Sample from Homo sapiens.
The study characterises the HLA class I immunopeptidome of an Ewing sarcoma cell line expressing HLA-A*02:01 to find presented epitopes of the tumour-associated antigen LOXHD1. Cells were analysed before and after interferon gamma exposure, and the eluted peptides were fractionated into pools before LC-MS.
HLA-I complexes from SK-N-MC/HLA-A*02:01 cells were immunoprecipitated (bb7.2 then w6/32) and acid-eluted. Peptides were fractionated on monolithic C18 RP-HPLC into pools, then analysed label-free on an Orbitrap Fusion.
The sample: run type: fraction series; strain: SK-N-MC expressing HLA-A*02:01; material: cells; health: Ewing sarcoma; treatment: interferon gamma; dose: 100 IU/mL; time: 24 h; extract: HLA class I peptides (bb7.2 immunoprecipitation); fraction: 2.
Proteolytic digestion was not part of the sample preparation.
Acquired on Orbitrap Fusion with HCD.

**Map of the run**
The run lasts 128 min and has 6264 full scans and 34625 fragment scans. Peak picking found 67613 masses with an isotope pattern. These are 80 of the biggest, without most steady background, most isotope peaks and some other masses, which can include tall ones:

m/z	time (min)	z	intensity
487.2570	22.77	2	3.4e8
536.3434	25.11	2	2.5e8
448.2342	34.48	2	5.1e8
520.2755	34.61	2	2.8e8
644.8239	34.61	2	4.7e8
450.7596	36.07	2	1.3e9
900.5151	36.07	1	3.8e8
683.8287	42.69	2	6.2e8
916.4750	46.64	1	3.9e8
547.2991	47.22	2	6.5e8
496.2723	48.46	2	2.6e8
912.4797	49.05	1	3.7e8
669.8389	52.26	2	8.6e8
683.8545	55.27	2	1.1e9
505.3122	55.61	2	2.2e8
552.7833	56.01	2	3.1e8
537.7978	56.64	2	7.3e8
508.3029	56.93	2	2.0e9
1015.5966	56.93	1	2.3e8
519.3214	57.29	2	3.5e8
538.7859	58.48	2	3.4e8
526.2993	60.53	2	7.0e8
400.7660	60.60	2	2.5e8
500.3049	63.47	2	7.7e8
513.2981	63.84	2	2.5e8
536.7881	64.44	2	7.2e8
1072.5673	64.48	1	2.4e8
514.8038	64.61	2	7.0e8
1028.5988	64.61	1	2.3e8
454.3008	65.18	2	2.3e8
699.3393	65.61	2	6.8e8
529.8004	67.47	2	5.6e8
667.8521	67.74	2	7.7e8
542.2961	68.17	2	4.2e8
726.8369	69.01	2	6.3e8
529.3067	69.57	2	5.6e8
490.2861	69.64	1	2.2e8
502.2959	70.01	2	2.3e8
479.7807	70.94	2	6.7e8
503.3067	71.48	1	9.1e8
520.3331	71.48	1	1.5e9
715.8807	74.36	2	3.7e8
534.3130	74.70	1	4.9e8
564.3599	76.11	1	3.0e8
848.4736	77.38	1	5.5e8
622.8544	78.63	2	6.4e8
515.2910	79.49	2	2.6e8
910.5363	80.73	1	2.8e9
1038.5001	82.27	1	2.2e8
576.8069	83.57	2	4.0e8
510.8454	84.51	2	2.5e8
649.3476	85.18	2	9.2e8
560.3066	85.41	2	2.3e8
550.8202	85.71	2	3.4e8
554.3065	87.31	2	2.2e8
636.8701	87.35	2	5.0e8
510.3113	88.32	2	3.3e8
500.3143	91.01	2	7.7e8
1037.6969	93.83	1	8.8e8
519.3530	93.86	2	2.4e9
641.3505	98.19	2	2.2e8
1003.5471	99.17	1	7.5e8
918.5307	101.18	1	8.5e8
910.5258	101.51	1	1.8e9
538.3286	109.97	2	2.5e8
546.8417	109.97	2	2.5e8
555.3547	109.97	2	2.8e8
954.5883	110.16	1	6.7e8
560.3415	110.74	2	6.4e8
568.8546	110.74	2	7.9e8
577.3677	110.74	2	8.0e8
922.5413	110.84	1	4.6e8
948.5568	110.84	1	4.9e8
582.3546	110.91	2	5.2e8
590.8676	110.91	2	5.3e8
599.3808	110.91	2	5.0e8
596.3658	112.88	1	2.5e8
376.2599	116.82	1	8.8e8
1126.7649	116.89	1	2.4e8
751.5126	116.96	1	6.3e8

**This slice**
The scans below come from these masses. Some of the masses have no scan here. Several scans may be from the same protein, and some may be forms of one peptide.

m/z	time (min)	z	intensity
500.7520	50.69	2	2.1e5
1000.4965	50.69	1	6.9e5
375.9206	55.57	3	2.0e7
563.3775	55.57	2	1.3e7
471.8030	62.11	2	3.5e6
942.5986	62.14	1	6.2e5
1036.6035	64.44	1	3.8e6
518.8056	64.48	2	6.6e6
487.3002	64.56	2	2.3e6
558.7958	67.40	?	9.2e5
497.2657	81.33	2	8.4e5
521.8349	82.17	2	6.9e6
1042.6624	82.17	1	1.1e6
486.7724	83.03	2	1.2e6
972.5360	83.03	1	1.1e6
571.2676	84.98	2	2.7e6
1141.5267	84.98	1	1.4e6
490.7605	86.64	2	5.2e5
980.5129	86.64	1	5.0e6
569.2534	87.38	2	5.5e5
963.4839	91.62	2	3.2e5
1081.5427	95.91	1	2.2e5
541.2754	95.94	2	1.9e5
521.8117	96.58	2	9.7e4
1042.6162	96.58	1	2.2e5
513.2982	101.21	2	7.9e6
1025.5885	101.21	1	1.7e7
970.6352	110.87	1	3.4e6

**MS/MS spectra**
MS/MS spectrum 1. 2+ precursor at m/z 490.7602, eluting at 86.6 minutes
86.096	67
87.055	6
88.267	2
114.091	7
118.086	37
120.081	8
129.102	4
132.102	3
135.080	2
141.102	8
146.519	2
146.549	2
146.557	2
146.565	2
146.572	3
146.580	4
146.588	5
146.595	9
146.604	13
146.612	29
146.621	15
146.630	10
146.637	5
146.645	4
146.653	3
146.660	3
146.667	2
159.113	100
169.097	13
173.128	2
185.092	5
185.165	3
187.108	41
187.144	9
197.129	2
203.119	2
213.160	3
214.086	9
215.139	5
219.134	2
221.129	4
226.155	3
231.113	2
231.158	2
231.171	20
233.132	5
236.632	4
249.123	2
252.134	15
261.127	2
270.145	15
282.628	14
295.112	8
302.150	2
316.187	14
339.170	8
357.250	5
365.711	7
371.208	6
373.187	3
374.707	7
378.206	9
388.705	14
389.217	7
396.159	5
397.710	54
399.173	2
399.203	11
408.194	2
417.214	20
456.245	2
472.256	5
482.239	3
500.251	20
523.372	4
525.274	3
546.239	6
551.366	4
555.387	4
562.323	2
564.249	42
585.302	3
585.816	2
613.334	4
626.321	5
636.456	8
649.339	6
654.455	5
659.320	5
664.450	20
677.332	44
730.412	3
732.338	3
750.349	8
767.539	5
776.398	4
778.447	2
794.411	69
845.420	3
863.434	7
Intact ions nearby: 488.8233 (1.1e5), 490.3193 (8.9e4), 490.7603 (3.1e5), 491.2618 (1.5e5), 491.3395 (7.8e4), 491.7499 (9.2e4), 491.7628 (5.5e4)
First choice: SVPATFM(ox)LV [secure]
Protein: Ubiquitin carboxyl-terminal hydrolase 9X (USP9X, Q93008)
Peaks accounted for: a2 at 159.113, y7 at 794.411, Imm-L/I at 86.096, PATFM(ox)L internal at 677.332, PATFM(ox) internal at 564.249, b2 at 187.108, y1 at 118.086, y2 at 231.171, PATF internal at 417.214, PAT internal at 270.145, PAT-H2O internal at 252.134, b2-H2O at 169.097, y3 at 378.206, Imm-F at 120.081, b7 at 750.349, b8 at 863.434, y5 at 626.321, TFM(ox) internal at 396.159, y7-H2O at 776.398, b7-H2O at 732.338, y7-CH4SO at 730.412, y4 at 525.274, b8-H2O at 845.420, b6-H2O at 585.302, y2-H2O at 213.160, FM(ox)L internal at 408.194, b5 at 456.245, y5-CH4SO at 562.323

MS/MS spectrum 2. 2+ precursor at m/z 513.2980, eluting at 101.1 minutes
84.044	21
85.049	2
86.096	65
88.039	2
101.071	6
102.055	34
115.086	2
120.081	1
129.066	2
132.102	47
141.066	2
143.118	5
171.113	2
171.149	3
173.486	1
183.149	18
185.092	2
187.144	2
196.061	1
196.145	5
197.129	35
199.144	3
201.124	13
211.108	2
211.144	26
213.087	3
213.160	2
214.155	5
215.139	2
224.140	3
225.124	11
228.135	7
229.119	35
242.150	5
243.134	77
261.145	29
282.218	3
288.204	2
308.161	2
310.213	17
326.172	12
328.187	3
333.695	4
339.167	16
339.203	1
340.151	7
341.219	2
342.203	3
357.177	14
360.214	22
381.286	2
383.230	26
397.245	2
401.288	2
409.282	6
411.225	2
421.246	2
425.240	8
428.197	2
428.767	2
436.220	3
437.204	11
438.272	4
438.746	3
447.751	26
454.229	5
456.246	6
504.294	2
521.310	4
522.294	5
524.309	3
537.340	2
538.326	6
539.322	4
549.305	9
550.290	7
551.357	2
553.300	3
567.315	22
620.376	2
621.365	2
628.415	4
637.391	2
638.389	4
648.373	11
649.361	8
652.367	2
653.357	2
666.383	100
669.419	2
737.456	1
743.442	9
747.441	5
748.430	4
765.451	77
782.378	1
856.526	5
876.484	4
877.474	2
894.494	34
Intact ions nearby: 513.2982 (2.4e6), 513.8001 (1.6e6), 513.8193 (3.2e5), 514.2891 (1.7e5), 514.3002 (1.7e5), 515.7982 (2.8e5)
First choice: QLDPLVVEL [secure]
Protein: Ubiquitin carboxyl-terminal hydrolase 45 (USP45, Q70EL2)
Peaks accounted for: b6 at 666.383, y2-H2O at 243.134, b7 at 765.451, Imm-L/I at 86.096, y1 at 132.102, LD internal at 229.119, b8 at 894.494, Imm-E at 102.055, y2 at 261.145, PL internal at 211.144, y3 at 360.214, b5 at 567.315, Imm-E-H2O at 84.044, PL-CO internal at 183.149, PLV internal at 310.213, b3-H2O at 339.167, b3 at 357.177, LD-CO internal at 201.124, LDP internal at 326.172, b6-H2O at 648.373, b4-NH3 at 437.204, b2-NH3 at 225.124, b5-H2O at 549.305, b6-NH3 at 649.361, DPLV internal at 425.240, b5-NH3 at 550.290, b3-NH3 at 340.151, PLVVE internal at 538.326, a1 at 101.071, PLVV internal at 409.282, b2 at 242.150, a2 at 214.155, b4 at 454.229, b7-H2O at 747.441, b7-NH3 at 748.430, a6 at 638.389, a5 at 539.322, b8-H2O at 876.484, b4-H2O at 436.220, VVE internal at 328.187, DP internal at 213.087, VV-CO internal at 171.149, b2-H2O at 224.140, y3-H2O at 342.203, VV internal at 199.144, b8-NH3 at 877.474, y6 at 669.419, parent-H2O 2+ at 504.294, LV internal at 213.160, DP-CO internal at 185.092, Imm-D at 88.039, a7 at 737.456

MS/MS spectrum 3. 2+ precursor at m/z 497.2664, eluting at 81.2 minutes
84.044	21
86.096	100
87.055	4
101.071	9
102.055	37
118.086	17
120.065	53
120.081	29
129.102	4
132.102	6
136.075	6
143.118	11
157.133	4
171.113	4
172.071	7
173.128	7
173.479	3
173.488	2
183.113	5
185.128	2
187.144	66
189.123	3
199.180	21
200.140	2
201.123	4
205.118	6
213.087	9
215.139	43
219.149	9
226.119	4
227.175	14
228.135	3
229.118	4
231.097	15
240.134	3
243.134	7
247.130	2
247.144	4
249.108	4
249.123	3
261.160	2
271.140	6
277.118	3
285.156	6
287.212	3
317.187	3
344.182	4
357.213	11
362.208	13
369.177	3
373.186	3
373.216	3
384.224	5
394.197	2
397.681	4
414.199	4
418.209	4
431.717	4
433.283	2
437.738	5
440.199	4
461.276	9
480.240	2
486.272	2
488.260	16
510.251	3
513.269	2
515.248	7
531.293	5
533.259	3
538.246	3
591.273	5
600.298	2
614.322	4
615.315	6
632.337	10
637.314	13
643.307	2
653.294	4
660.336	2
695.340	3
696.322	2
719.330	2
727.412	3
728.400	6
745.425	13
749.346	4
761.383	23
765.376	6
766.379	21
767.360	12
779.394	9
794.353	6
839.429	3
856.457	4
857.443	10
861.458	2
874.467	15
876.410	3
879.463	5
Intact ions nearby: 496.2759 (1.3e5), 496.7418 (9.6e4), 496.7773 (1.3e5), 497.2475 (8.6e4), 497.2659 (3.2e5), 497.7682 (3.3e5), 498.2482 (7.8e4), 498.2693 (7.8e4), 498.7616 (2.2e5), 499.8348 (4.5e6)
First choice: TLFVGNLET [secure]
Protein: RNA-binding protein 7 (RBM7, Q9Y580)
Peaks accounted for: Imm-L/I at 86.096, a2 at 187.144, y1 at 120.065, b2 at 215.139, y1-H2O at 102.055, Imm-F at 120.081, y7-H2O at 761.383, Imm-E-H2O at 84.044, parent-H2O 2+ at 488.260, y2-H2O at 231.097, b8 at 874.467, b3 at 362.208, b7 at 745.425, b6 at 632.337, b8-NH3 at 857.443, FV-CO internal at 219.149, b4 at 461.276, y7 at 779.394, LE internal at 243.134, y5-H2O at 515.248, GN internal at 172.071, b7-NH3 at 728.400, b6-NH3 at 615.315, GNL internal at 285.156, VGN internal at 271.140, VGNL internal at 384.224, y2 at 249.108, FV internal at 247.144, FVGN internal at 418.209, GNLE internal at 414.199, y3-H2O at 344.182, b8-H2O at 856.457, Imm-N at 87.055, b7-H2O at 727.412, NL internal at 228.135, y5 at 533.259, a4 at 433.283, NL-CO internal at 200.140, LF internal at 261.160

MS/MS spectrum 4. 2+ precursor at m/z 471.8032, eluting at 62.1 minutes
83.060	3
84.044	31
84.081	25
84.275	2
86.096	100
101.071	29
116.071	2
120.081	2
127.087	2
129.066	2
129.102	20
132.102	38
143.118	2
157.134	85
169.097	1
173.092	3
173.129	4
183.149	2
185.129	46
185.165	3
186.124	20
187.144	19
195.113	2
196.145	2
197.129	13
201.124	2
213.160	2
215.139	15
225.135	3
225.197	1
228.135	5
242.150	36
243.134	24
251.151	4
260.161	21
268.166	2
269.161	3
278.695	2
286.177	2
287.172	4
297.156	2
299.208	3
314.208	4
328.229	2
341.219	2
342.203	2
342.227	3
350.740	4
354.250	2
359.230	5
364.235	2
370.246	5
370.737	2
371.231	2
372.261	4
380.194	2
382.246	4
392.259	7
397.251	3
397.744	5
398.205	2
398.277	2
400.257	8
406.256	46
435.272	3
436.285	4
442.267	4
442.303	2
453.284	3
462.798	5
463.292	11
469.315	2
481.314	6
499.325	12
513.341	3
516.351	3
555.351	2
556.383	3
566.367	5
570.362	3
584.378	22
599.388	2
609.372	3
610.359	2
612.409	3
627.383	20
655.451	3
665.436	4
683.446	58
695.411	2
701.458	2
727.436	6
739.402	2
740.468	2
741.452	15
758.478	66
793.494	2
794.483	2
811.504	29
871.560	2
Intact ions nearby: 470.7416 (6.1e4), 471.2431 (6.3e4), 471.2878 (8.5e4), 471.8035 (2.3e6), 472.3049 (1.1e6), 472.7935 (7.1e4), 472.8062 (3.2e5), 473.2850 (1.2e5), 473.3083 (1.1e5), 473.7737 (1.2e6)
First choice: ALGKTLVQL [secure]
Protein: Nucleolar pre-ribosomal-associated protein 1 (URB1, O60287)
Peaks accounted for: Imm-L/I at 86.096, a2 at 157.134, y7 at 758.478, b7 at 683.446, b8 2+ at 406.256, b2 at 185.129, y1 at 132.102, b3 at 242.150, Imm-Q-NH3 at 84.044, b8 at 811.504, Imm-Q at 101.071, Imm-K-NH3 at 84.081, y2-NH3 at 243.134, b6 at 584.378, y2 at 260.161, GK internal at 186.124, TL-CO internal at 187.144, y7-NH3 at 741.452, TL internal at 215.139, TL-H2O internal at 197.129, parent-NH3 2+ at 463.292, LGKT internal at 400.257, b6-H2O at 566.367, VQ internal at 228.135, b8-NH3 2+ at 397.744, parent-H2O 2+ at 462.798, b4 at 370.246, y3 at 359.230, TLV internal at 314.208, b7-H2O at 665.436, TLVQ internal at 442.267, y8 2+ at 436.285, GKT internal at 287.172, LGK internal at 299.208, b5-H2O at 453.284, a7 at 655.451, b7 2+ at 342.227, LV-CO internal at 185.165, b8-H2O 2+ at 397.251, GKT-H2O internal at 269.161, a6 at 556.383, KTLV internal at 442.303, y7-H2O at 740.468, b8-H2O at 793.494, b8-NH3 at 794.483, y3-NH3 at 342.203, y3-H2O at 341.219, y5-H2O at 555.351, LV internal at 213.160, y7-H2O 2+ at 370.737, y7-NH3 2+ at 371.231, y8 at 871.560, y6 at 701.458

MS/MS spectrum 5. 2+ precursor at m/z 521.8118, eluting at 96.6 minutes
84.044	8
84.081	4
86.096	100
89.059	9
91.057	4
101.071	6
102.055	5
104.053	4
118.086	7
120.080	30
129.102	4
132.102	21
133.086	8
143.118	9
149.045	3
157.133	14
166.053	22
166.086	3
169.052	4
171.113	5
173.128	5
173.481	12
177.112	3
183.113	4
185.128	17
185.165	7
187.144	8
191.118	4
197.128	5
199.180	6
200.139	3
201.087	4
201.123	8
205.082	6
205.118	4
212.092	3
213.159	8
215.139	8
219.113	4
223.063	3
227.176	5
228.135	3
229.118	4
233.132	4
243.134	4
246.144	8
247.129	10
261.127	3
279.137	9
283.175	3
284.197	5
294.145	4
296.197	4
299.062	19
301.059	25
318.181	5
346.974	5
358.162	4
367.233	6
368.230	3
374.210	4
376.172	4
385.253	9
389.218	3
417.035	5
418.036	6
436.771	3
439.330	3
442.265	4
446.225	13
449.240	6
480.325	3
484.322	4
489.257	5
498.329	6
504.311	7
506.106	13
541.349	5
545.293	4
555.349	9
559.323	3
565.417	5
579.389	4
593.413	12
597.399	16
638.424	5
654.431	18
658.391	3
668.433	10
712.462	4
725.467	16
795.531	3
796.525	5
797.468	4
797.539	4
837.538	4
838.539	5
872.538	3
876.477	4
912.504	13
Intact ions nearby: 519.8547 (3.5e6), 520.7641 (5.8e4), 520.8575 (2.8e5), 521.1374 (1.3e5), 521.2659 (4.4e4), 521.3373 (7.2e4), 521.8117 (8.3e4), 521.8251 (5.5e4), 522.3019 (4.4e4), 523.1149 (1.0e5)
First choice: ALVTLVAENL [secure]
Protein: Ubiquitin carboxyl-terminal hydrolase 9X (USP9X, Q93008) (or a close relative)
Peaks accounted for: Imm-L/I at 86.096, y1 at 132.102, b2 at 185.128, b6 at 597.399, a2 at 157.133, y4 at 446.225, b7 at 668.433, Imm-E-H2O at 84.044, y2 at 246.144, b5 at 498.329, b4-H2O at 367.233, b3 at 284.197, Imm-E at 102.055, y5 at 545.293, y3-NH3 at 358.162, b8 at 797.468, b6-H2O at 579.389, y2-NH3 at 229.118, y2-H2O at 228.135

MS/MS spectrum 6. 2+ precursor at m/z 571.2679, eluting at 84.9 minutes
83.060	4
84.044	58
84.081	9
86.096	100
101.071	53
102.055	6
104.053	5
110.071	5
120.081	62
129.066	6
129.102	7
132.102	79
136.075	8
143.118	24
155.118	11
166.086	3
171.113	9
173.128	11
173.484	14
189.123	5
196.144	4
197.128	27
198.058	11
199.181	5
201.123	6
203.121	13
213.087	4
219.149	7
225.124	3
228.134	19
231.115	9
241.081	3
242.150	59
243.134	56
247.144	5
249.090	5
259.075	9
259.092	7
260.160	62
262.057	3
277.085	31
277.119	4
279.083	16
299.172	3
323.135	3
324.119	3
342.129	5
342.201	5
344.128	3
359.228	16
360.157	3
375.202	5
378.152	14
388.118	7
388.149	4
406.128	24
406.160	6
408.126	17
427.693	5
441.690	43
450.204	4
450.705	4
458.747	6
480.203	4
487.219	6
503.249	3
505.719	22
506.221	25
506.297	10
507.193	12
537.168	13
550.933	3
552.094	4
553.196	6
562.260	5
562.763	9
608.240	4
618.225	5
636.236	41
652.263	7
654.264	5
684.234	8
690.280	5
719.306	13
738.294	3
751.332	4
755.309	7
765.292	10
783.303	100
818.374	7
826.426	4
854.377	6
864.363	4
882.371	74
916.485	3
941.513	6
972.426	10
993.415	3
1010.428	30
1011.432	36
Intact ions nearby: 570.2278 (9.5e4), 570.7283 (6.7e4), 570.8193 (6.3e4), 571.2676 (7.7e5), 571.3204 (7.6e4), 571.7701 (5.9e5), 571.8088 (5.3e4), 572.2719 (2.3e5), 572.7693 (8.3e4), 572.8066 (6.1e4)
First choice: VMM(ox)EEFVQL [probable]
Protein: Nucleolar pre-ribosomal-associated protein 1 (URB1, O60287)
Peaks accounted for: Imm-L/I at 86.096, b6 at 783.303, y1 at 132.102, b7 at 882.371, Imm-F at 120.081, y2 at 260.160, y2-H2O at 242.150, Imm-E-H2O at 84.044, y2-NH3 at 243.134, Imm-Q at 101.071, b5 at 636.236, b8 isotope at 1011.432, M(ox)E internal at 277.085, b8 at 1010.428, M(ox)EE internal at 406.128, VQ internal at 228.134, MM(ox)E internal at 408.126, MM(ox) internal at 279.083, y3 at 359.228, b3 at 378.152, MM(ox)EE internal at 537.168, a2 at 203.121, b6-CH4SO at 719.306, b4 at 507.193, b6-H2O at 765.292, y4 at 506.297, b2 at 231.115, M(ox)E-H2O internal at 259.075, a6 at 755.309, EE internal at 259.092, b7-CH4SO at 818.374, M(ox)EE-H2O internal at 388.118, FV-CO internal at 219.149, M(ox)EEF internal at 553.196, Imm-E at 102.055, a7 at 854.377, EEF internal at 406.160, FVQ internal at 375.202, M(ox)E-CO internal at 249.090, y3-NH3 at 342.201, Imm-M at 104.053, b5-H2O at 618.225, FV internal at 247.144, parent-H2O 2+ at 562.260, EF internal at 277.119, b7-H2O at 864.363, a5 at 608.240, EEF-H2O internal at 388.149, EE-H2O internal at 241.081

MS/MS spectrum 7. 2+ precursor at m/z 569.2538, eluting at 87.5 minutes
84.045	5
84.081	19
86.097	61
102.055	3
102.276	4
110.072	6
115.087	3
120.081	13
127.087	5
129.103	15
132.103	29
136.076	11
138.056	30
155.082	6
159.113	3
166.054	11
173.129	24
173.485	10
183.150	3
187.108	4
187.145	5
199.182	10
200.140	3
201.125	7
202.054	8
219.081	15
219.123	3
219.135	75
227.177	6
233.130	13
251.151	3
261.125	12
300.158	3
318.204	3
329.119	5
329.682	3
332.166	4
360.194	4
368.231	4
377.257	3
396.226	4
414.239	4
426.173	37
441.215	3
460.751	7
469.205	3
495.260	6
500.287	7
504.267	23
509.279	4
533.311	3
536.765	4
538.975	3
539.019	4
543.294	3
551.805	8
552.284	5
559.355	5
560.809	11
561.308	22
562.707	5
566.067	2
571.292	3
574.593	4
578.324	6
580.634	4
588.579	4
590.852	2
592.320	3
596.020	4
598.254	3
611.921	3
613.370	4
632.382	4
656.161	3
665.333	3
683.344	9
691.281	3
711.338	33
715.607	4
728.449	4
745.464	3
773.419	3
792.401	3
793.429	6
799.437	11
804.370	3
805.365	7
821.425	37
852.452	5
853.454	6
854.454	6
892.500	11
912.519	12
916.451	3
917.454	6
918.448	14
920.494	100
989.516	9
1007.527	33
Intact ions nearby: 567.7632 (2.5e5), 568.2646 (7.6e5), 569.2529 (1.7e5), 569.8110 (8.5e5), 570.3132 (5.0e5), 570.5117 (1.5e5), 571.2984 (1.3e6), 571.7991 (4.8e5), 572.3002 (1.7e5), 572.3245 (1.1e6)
First choice: not identified

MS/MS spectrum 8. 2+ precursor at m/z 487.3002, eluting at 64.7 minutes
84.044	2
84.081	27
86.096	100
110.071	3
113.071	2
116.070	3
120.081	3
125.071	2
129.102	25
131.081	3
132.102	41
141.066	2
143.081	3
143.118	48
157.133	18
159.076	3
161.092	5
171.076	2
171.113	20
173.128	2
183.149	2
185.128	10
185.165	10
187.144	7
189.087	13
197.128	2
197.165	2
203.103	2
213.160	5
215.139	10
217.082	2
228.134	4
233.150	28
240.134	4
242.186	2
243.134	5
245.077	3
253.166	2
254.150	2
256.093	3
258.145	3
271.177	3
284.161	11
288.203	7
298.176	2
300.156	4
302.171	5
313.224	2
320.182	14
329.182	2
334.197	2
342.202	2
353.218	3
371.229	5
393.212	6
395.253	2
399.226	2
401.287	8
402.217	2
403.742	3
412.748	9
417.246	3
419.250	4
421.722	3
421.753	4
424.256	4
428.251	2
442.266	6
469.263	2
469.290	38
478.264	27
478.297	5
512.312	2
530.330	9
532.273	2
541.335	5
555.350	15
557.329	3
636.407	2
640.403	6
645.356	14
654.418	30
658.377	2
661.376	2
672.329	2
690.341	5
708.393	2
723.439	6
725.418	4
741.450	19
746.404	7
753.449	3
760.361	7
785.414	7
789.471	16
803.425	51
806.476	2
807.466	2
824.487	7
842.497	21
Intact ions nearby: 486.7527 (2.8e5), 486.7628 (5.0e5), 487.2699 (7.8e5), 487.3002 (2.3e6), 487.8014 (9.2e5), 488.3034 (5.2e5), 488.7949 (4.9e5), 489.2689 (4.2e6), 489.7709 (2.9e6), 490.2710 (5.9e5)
First choice: ALKELVSTI [secure]
Protein: E3 SUMO-protein ligase KIAA1586 (KIAA1586, Q9HCI6)
Peaks accounted for: Imm-L/I at 86.096, y1 at 132.102, b6 at 654.418, y2 at 233.150, Imm-K-NH3 at 84.081, b8 at 842.497, b7 at 741.450, a2 at 157.133, y7 at 789.471, b5 at 555.350, y3 at 320.182, ST internal at 189.087, b2 at 185.128, LV-CO internal at 185.165, y2-H2O at 215.139, b8-H2O 2+ at 412.748, b8-H2O at 824.487, b7-H2O at 723.439, b4 at 442.266, parent-H2O 2+ at 478.297, LV internal at 213.160, ST-CO internal at 161.092, EL internal at 243.134, b7 2+ at 371.229, y3-H2O at 302.171, y4 at 419.250, KE-H2O internal at 240.134, b8 2+ at 421.753, b4-H2O at 424.256, KE internal at 258.145, b3 at 313.224, ST-H2O internal at 171.076, Imm-E-H2O at 84.044, b6-H2O at 636.407, y6 at 661.376, ELV internal at 342.202
Looks chimeric with: KLGEIVTTI, 2+, precursor 487.30. Ions: b2 at 242.186, y3 at 334.197, b4 at 428.251, b5 at 541.335, b6 at 640.403

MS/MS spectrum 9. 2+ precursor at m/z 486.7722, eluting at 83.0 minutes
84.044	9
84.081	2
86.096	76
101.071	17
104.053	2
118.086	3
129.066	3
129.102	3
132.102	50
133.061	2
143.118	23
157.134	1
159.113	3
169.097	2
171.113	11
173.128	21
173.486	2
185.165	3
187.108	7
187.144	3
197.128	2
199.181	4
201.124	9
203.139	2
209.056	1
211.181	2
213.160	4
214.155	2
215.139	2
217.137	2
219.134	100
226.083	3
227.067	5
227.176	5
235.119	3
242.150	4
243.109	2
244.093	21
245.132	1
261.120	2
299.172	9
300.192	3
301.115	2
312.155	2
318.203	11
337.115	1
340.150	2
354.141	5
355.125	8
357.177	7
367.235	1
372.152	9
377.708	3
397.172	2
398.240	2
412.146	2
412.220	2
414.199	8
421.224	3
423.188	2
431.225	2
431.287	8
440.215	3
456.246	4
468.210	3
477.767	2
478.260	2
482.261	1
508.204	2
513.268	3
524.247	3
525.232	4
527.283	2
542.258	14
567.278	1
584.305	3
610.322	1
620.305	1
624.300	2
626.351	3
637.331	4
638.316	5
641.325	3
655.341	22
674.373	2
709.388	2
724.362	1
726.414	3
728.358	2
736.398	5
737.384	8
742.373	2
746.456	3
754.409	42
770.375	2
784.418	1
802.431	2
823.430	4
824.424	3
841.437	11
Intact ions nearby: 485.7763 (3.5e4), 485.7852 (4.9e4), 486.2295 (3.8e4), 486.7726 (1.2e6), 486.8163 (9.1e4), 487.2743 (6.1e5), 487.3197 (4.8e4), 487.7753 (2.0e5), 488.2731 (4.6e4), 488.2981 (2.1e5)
First choice: GLQDQIVSL [secure]
Protein: Cell adhesion molecule-related/down-regulated by oncogenes (CDON, Q4KMG0)
Peaks accounted for: y2 at 219.134, Imm-L/I at 86.096, y1 at 132.102, b7 at 754.409, a2 at 143.118, b6 at 655.341, QD internal at 244.093, Imm-Q at 101.071, b5 at 542.258, b8 at 841.437, y3 at 318.203, b2 at 171.113, QDQ internal at 372.152, Imm-Q-NH3 at 84.044, y2-H2O at 201.124, b3 at 299.172, y4 at 431.287, b4 at 414.199, b7-NH3 at 737.384, VS internal at 187.108, LQD internal at 357.177, b6-NH3 at 638.316, b7-H2O at 736.398, b8-H2O at 823.430, b6-H2O at 637.331, b5-NH3 at 525.232, IV internal at 213.160, LQ internal at 242.150, DQIV internal at 456.246, a7 at 726.414, IV-CO internal at 185.165, y3-H2O at 300.192, b5-H2O at 524.247, VS-CO internal at 159.113, parent-H2O 2+ at 477.767, LQ-CO internal at 214.155, y7 at 802.431, VS-H2O internal at 169.097, parent-NH3 2+ at 478.260, y6 at 674.373, b4-NH3 at 397.172, y7-H2O at 784.418

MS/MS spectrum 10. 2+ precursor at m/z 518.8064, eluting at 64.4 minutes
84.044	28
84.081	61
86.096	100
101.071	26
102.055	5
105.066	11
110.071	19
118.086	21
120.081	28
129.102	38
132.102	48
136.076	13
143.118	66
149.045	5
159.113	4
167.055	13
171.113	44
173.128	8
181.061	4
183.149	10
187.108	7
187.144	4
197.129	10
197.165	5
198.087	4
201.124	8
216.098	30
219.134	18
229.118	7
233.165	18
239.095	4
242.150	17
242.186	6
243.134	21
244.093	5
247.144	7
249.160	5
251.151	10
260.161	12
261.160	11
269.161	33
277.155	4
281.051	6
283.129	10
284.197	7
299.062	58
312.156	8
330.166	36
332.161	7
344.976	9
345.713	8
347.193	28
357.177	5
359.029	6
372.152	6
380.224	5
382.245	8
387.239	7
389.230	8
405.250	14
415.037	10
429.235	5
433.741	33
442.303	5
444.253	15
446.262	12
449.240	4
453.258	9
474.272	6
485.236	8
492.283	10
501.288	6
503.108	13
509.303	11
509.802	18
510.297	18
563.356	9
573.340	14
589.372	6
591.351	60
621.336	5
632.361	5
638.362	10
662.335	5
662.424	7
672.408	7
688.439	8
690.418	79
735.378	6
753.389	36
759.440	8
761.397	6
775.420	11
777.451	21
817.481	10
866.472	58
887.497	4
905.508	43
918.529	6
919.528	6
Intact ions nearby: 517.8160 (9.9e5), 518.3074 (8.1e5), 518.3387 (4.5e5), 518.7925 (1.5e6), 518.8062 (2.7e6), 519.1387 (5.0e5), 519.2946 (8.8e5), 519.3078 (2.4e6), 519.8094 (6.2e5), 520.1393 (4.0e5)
First choice: KLYSVVSQL [secure]
Protein: Ubiquitin carboxyl-terminal hydrolase 9X (USP9X, Q93008) (or a close relative)
Peaks accounted for: Imm-L/I at 86.096, b6 at 690.418, Imm-K-NH3 at 84.081, b5 at 591.351, y1 at 132.102, b8 at 905.508, y3-NH3 at 330.166, Imm-Q-NH3 at 84.044, y3 at 347.193, Imm-Q at 101.071, y2-NH3 at 243.134, b7 at 777.451, parent-H2O 2+ at 509.802, parent-NH3 2+ at 510.297, y2-H2O at 242.150, b8-H2O 2+ at 444.253, b5-H2O at 573.340, b3 at 405.250, Imm-Y at 136.076, y4 at 446.262, y2 at 260.161, b4 at 492.283, b8 2+ at 453.258, a5 at 563.356, b6 2+ at 345.713, b7-H2O at 759.440, b7 2+ at 389.230, b6-H2O at 672.408, b3-H2O at 387.239, a6 at 662.424, b4-H2O at 474.272, b2 at 242.186, b7-H2O 2+ at 380.224, y4-NH3 at 429.235, y6 at 632.361, b8-H2O at 887.497, YSVV internal at 449.240

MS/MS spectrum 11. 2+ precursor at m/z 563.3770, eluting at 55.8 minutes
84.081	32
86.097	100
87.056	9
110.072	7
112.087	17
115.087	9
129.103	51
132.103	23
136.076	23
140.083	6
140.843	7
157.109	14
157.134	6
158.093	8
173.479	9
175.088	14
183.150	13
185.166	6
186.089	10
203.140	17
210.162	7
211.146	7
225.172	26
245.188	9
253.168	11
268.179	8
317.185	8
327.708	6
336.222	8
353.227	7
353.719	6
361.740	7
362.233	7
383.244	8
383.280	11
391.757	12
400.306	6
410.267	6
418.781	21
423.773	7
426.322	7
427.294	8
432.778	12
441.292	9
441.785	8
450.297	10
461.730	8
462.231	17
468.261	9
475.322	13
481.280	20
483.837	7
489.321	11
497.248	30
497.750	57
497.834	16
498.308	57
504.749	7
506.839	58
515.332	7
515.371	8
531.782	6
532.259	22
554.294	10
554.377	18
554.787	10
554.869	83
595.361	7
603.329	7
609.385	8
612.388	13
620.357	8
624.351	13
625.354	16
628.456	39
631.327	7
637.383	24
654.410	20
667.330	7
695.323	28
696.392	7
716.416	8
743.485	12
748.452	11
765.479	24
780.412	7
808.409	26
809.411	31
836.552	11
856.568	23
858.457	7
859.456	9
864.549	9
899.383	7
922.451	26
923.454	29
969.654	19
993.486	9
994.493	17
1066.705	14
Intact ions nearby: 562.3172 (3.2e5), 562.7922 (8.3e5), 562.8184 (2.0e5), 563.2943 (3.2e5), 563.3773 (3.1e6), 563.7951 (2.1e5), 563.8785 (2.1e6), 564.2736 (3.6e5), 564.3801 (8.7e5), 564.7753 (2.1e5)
First choice: RLLDRKVLL [secure]
Protein: Golgi phosphoprotein 3-like (GOLPH3L, Q9H4A5)
Peaks accounted for: Imm-L/I at 86.097, parent-NH3 2+ at 554.869, b4 at 498.308, y5 at 628.456, Imm-K-NH3 at 84.081, b6-NH3 at 765.479, b5-NH3 at 637.383, y1 at 132.103, y7 at 856.568, b4-NH3 at 481.280, b5 at 654.410, y8 at 969.654, parent-H2O 2+ at 554.377, Imm-R-NH3 at 112.087, b8 2+ at 497.834, b6 2+ at 391.757, b7-NH3 2+ at 432.778, y6 at 743.485, b3 at 383.280, b2-NH3 at 253.168, b8-NH3 2+ at 489.321, b7 2+ at 441.292, b7-NH3 at 864.549, y2 at 245.188, b6-NH3 2+ at 383.244, b5 2+ at 327.708

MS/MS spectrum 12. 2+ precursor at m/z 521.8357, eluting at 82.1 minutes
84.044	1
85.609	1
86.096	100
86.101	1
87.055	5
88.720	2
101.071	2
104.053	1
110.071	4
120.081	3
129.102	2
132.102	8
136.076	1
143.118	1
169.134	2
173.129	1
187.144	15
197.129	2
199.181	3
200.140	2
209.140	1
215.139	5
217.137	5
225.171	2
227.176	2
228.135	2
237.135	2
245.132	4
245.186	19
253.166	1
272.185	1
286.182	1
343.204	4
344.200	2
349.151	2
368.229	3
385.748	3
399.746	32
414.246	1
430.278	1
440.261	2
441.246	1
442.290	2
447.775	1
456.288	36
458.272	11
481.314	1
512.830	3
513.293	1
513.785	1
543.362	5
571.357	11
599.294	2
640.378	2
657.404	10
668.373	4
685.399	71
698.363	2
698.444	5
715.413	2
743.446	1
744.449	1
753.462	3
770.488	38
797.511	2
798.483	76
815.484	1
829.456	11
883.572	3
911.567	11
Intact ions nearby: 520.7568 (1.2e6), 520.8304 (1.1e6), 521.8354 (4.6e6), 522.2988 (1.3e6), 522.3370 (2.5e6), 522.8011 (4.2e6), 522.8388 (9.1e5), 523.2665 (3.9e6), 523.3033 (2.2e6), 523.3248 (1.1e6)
First choice: RISTINILL [secure]
Protein: Nucleolar pre-ribosomal-associated protein 1 (URB1, O60287)
Peaks accounted for: Imm-L/I at 86.096, b7 at 798.483, b6 at 685.399, a7 at 770.488, b8 2+ at 456.288, b7 2+ at 399.746, y2 at 245.186, b5 at 571.357, b8 at 911.567, b4 at 458.272, a6 at 657.404, y1 at 132.102, Imm-N at 87.055, a5 at 543.362, b6-NH3 at 668.373, b6 2+ at 343.204, parent-H2O 2+ at 512.830, a8 at 883.572, b4-H2O at 440.261, IN internal at 228.135, y2-H2O at 227.176, IN-CO internal at 200.140, a4 at 430.278, b8-NH3 2+ at 447.775, b2-NH3 at 253.166, b4-NH3 at 441.246, b5 2+ at 286.182
Looks chimeric with: TLNSFIHVL, 2+, precursor 522.30. Ions: b2 at 215.139, y3 at 368.229, y4 at 481.314, y6 at 715.413, y7 at 829.456

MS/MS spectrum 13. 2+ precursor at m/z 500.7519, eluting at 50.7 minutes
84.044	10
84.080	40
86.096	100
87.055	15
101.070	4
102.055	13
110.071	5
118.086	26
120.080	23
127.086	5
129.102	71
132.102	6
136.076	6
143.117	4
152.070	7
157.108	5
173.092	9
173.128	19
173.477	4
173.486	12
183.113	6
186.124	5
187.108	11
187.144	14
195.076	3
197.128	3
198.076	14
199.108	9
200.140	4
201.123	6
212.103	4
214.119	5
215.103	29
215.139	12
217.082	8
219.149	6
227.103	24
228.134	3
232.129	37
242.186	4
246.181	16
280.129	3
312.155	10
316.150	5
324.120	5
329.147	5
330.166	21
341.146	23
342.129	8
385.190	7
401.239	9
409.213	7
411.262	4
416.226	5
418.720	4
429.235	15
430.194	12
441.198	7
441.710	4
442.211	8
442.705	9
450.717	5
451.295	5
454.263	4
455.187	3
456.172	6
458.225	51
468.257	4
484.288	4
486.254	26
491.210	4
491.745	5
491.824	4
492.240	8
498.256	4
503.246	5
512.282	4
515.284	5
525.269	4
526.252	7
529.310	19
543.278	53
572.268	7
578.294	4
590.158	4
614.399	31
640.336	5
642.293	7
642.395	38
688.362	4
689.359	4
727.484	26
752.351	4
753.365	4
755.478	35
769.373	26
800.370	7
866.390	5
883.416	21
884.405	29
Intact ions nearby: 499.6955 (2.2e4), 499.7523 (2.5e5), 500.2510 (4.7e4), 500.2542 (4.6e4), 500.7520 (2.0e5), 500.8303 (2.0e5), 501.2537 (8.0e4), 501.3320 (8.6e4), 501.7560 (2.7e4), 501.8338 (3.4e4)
First choice: ITDVNPENV [secure]
Protein: Nucleolar pre-ribosomal-associated protein 1 (URB1, O60287)
Peaks accounted for: Imm-L/I at 86.096, b5 at 543.278, y4 at 458.225, y2 at 232.129, y2-NH3 at 215.103, b7 at 769.373, y1 at 118.086, NPE internal at 341.146, b8 at 883.416, b3 at 330.166, Imm-N at 87.055, b4 at 429.235, a2 at 187.144, Imm-E at 102.055, b2 at 215.139, TDVN internal at 430.194, b3-H2O at 312.155, Imm-E-H2O at 84.044, a4 at 401.239, parent-NH3 2+ at 492.240, b5-NH3 at 526.252, y4-NH3 at 441.198, y5 at 572.268, y2-H2O at 214.119, b6 at 640.336, a5 at 515.284, parent-H2O 2+ at 491.745, TDV internal at 316.150, b8-NH3 at 866.390, DVN internal at 329.147, b7-NH3 at 752.351, b5-H2O at 525.269, b2-H2O at 197.128, NPEN internal at 455.187

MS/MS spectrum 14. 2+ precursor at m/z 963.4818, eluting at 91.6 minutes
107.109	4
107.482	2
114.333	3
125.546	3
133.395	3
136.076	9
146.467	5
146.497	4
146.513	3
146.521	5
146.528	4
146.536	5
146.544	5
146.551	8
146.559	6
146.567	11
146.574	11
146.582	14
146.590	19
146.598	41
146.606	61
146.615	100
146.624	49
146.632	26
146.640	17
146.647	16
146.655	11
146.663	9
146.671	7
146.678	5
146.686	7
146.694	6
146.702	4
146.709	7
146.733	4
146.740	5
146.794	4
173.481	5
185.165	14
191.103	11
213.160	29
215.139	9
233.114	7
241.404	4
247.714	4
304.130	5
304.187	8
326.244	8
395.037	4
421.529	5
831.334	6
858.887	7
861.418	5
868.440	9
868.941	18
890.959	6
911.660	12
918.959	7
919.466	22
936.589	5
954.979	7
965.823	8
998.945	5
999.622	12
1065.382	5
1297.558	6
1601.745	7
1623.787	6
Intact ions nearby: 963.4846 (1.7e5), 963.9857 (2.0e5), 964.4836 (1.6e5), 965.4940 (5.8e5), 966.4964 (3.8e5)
First choice: unassigned

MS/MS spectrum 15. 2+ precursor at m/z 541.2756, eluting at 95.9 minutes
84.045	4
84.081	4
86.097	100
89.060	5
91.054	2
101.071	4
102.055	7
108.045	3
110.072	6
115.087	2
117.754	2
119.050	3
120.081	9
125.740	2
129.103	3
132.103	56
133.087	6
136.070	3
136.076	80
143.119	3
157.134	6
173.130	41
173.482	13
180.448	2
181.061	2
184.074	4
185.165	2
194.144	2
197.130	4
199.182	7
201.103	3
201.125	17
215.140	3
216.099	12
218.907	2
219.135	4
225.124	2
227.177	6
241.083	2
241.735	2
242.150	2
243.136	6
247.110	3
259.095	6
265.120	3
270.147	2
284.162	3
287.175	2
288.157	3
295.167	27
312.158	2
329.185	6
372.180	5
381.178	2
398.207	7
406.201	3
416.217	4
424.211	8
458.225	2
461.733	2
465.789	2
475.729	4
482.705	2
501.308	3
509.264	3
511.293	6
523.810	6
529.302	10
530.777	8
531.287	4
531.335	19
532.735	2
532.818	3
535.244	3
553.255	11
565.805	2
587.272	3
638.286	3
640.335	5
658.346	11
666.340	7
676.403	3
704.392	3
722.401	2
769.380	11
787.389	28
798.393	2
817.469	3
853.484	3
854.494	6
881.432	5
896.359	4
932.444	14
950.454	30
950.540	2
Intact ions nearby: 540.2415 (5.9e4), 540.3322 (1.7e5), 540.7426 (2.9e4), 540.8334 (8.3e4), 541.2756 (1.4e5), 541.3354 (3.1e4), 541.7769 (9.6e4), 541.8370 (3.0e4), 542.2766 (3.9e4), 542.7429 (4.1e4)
First choice: SLSQLEEYL [secure]
Protein: Katanin-interacting protein (KATNIP, O60303)
Peaks accounted for: Imm-L/I at 86.097, Imm-Y at 136.076, y1 at 132.103, a2 at 173.130, b8 at 950.454, b7 at 787.389, y2 at 295.167, b2 at 201.125, b8-H2O at 932.444, SQ internal at 216.099, y4 at 553.255, b7-H2O at 769.380, b6 at 658.346, b5 at 529.302, y3 at 424.211, b4-H2O at 398.207, Imm-E at 102.055, y5 at 666.340, EE internal at 259.095, b5-H2O at 511.293, LE internal at 243.136, LSQ internal at 329.185, LEE internal at 372.180, y7 at 881.432, b6-H2O at 640.335, b4 at 416.217, Imm-E-H2O at 84.045, Imm-Q at 101.071, b3 at 288.157, y3-H2O at 406.201, LE-CO internal at 215.140, y4-H2O at 535.244, a5 at 501.308, b3-H2O at 270.147, LE-H2O internal at 225.124, EE-H2O internal at 241.083, QL internal at 242.150, SQLE internal at 458.225

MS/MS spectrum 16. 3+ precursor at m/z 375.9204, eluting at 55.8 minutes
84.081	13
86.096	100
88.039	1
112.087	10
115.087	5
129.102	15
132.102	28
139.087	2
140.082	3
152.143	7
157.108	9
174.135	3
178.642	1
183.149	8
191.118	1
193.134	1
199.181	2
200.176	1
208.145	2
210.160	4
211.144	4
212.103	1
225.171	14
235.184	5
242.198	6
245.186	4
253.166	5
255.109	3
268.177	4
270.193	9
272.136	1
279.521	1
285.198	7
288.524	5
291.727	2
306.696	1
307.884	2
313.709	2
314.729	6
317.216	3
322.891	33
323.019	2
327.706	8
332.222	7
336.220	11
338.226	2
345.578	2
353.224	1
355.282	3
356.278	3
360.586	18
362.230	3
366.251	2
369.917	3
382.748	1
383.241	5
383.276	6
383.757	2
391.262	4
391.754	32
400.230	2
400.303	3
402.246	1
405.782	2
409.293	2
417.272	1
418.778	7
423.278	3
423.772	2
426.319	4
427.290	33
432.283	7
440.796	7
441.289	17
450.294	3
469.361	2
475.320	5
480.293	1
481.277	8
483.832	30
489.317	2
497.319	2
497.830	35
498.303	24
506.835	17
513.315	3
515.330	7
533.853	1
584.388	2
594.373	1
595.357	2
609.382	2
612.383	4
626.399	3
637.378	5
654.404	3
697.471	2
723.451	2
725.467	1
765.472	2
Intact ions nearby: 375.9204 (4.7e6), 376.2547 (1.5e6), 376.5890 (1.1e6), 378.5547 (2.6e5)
The same neutral mass as scan 11, at another charge and at about the same time. Recurring here: scan 11's b4, b5, b5 2+, b6 2+, b7 2+, b8 2+, y1 and y2.
First choice: RLLDRKVLL [secure]
Protein: Golgi phosphoprotein 3-like (GOLPH3L, Q9H4A5)
Peaks accounted for: Imm-L/I at 86.096, b8 2+ at 497.830, b6 2+ at 391.754, y1 at 132.102, b4 at 498.303, b7 2+ at 441.289, Imm-K-NH3 at 84.081, Imm-R-NH3 at 112.087, b2 at 270.193, b4-NH3 at 481.277, b5 2+ at 327.706, b7-H2O 2+ at 432.283, y5 2+ at 314.729, b3 at 383.276, a2 at 242.198, b2-NH3 at 253.166, b6-NH3 2+ at 383.241, b5-NH3 at 637.378, y2 at 245.186, parent-H2O 3+ at 369.917, a3 at 355.282, b5 at 654.404, LDRK internal at 513.315, DRK internal at 400.230, b8-NH3 2+ at 489.317, b6-NH3 at 765.472, b3-NH3 at 366.251, b4-H2O at 480.293, Imm-D at 88.039, b6-H2O 2+ at 382.748, DR internal at 272.136, y6-H2O at 725.467

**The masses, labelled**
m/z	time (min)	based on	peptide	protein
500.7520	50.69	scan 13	ITDVNPENV	URB1
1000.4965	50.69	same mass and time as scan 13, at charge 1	ITDVNPENV	URB1
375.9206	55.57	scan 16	RLLDRKVLL	GOLPH3L
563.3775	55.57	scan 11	RLLDRKVLL	GOLPH3L
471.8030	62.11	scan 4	ALGKTLVQL	URB1
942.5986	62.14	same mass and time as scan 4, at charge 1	ALGKTLVQL	URB1
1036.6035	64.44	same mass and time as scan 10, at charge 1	KLYSVVSQL	USP9X (or a close relative)
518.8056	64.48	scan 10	KLYSVVSQL	USP9X (or a close relative)
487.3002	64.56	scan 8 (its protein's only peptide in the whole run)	ALKELVSTI	KIAA1586 (rests on one peptide)
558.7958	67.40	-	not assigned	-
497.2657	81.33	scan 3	TLFVGNLET	RBM7
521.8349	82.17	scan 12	RISTINILL	URB1
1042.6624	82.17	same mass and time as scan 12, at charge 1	RISTINILL	URB1
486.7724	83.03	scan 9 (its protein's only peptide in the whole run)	GLQDQIVSL	CDON (rests on one peptide)
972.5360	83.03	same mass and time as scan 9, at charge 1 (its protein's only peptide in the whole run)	GLQDQIVSL	CDON (rests on one peptide)
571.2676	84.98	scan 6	VMM(ox)EEFVQL	URB1
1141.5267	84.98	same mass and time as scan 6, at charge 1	VMM(ox)EEFVQL	URB1
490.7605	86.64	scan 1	SVPATFM(ox)LV	USP9X
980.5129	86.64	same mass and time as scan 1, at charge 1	SVPATFM(ox)LV	USP9X
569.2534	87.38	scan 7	not assigned	-
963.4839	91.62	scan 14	not assigned	-
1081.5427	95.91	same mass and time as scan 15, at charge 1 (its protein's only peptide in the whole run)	SLSQLEEYL	KATNIP (rests on one peptide)
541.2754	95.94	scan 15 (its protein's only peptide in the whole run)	SLSQLEEYL	KATNIP (rests on one peptide)
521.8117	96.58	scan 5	ALVTLVAENL	USP9X (or a close relative)
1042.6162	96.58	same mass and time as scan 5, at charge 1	ALVTLVAENL	USP9X (or a close relative)
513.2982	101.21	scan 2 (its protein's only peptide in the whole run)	QLDPLVVEL	USP45 (rests on one peptide)
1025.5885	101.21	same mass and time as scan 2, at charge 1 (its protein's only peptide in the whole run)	QLDPLVVEL	USP45 (rests on one peptide)
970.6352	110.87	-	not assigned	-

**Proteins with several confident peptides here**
- Scans 1, 5 and 10: 3 peptides of Ubiquitin carboxyl-terminal hydrolase 9X (USP9X, Q93008). These scans cover residues 611-620, 2200-2208 and 2227-2235 of its 2554 residues. 2 of the peptides could also come from a close relative.
- Scans 4, 6, 12 and 13: 4 peptides of Nucleolar pre-ribosomal-associated protein 1 (URB1, O60287). These scans cover residues 236-244, 283-291, 488-496 and 1152-1160 of its 2271 residues.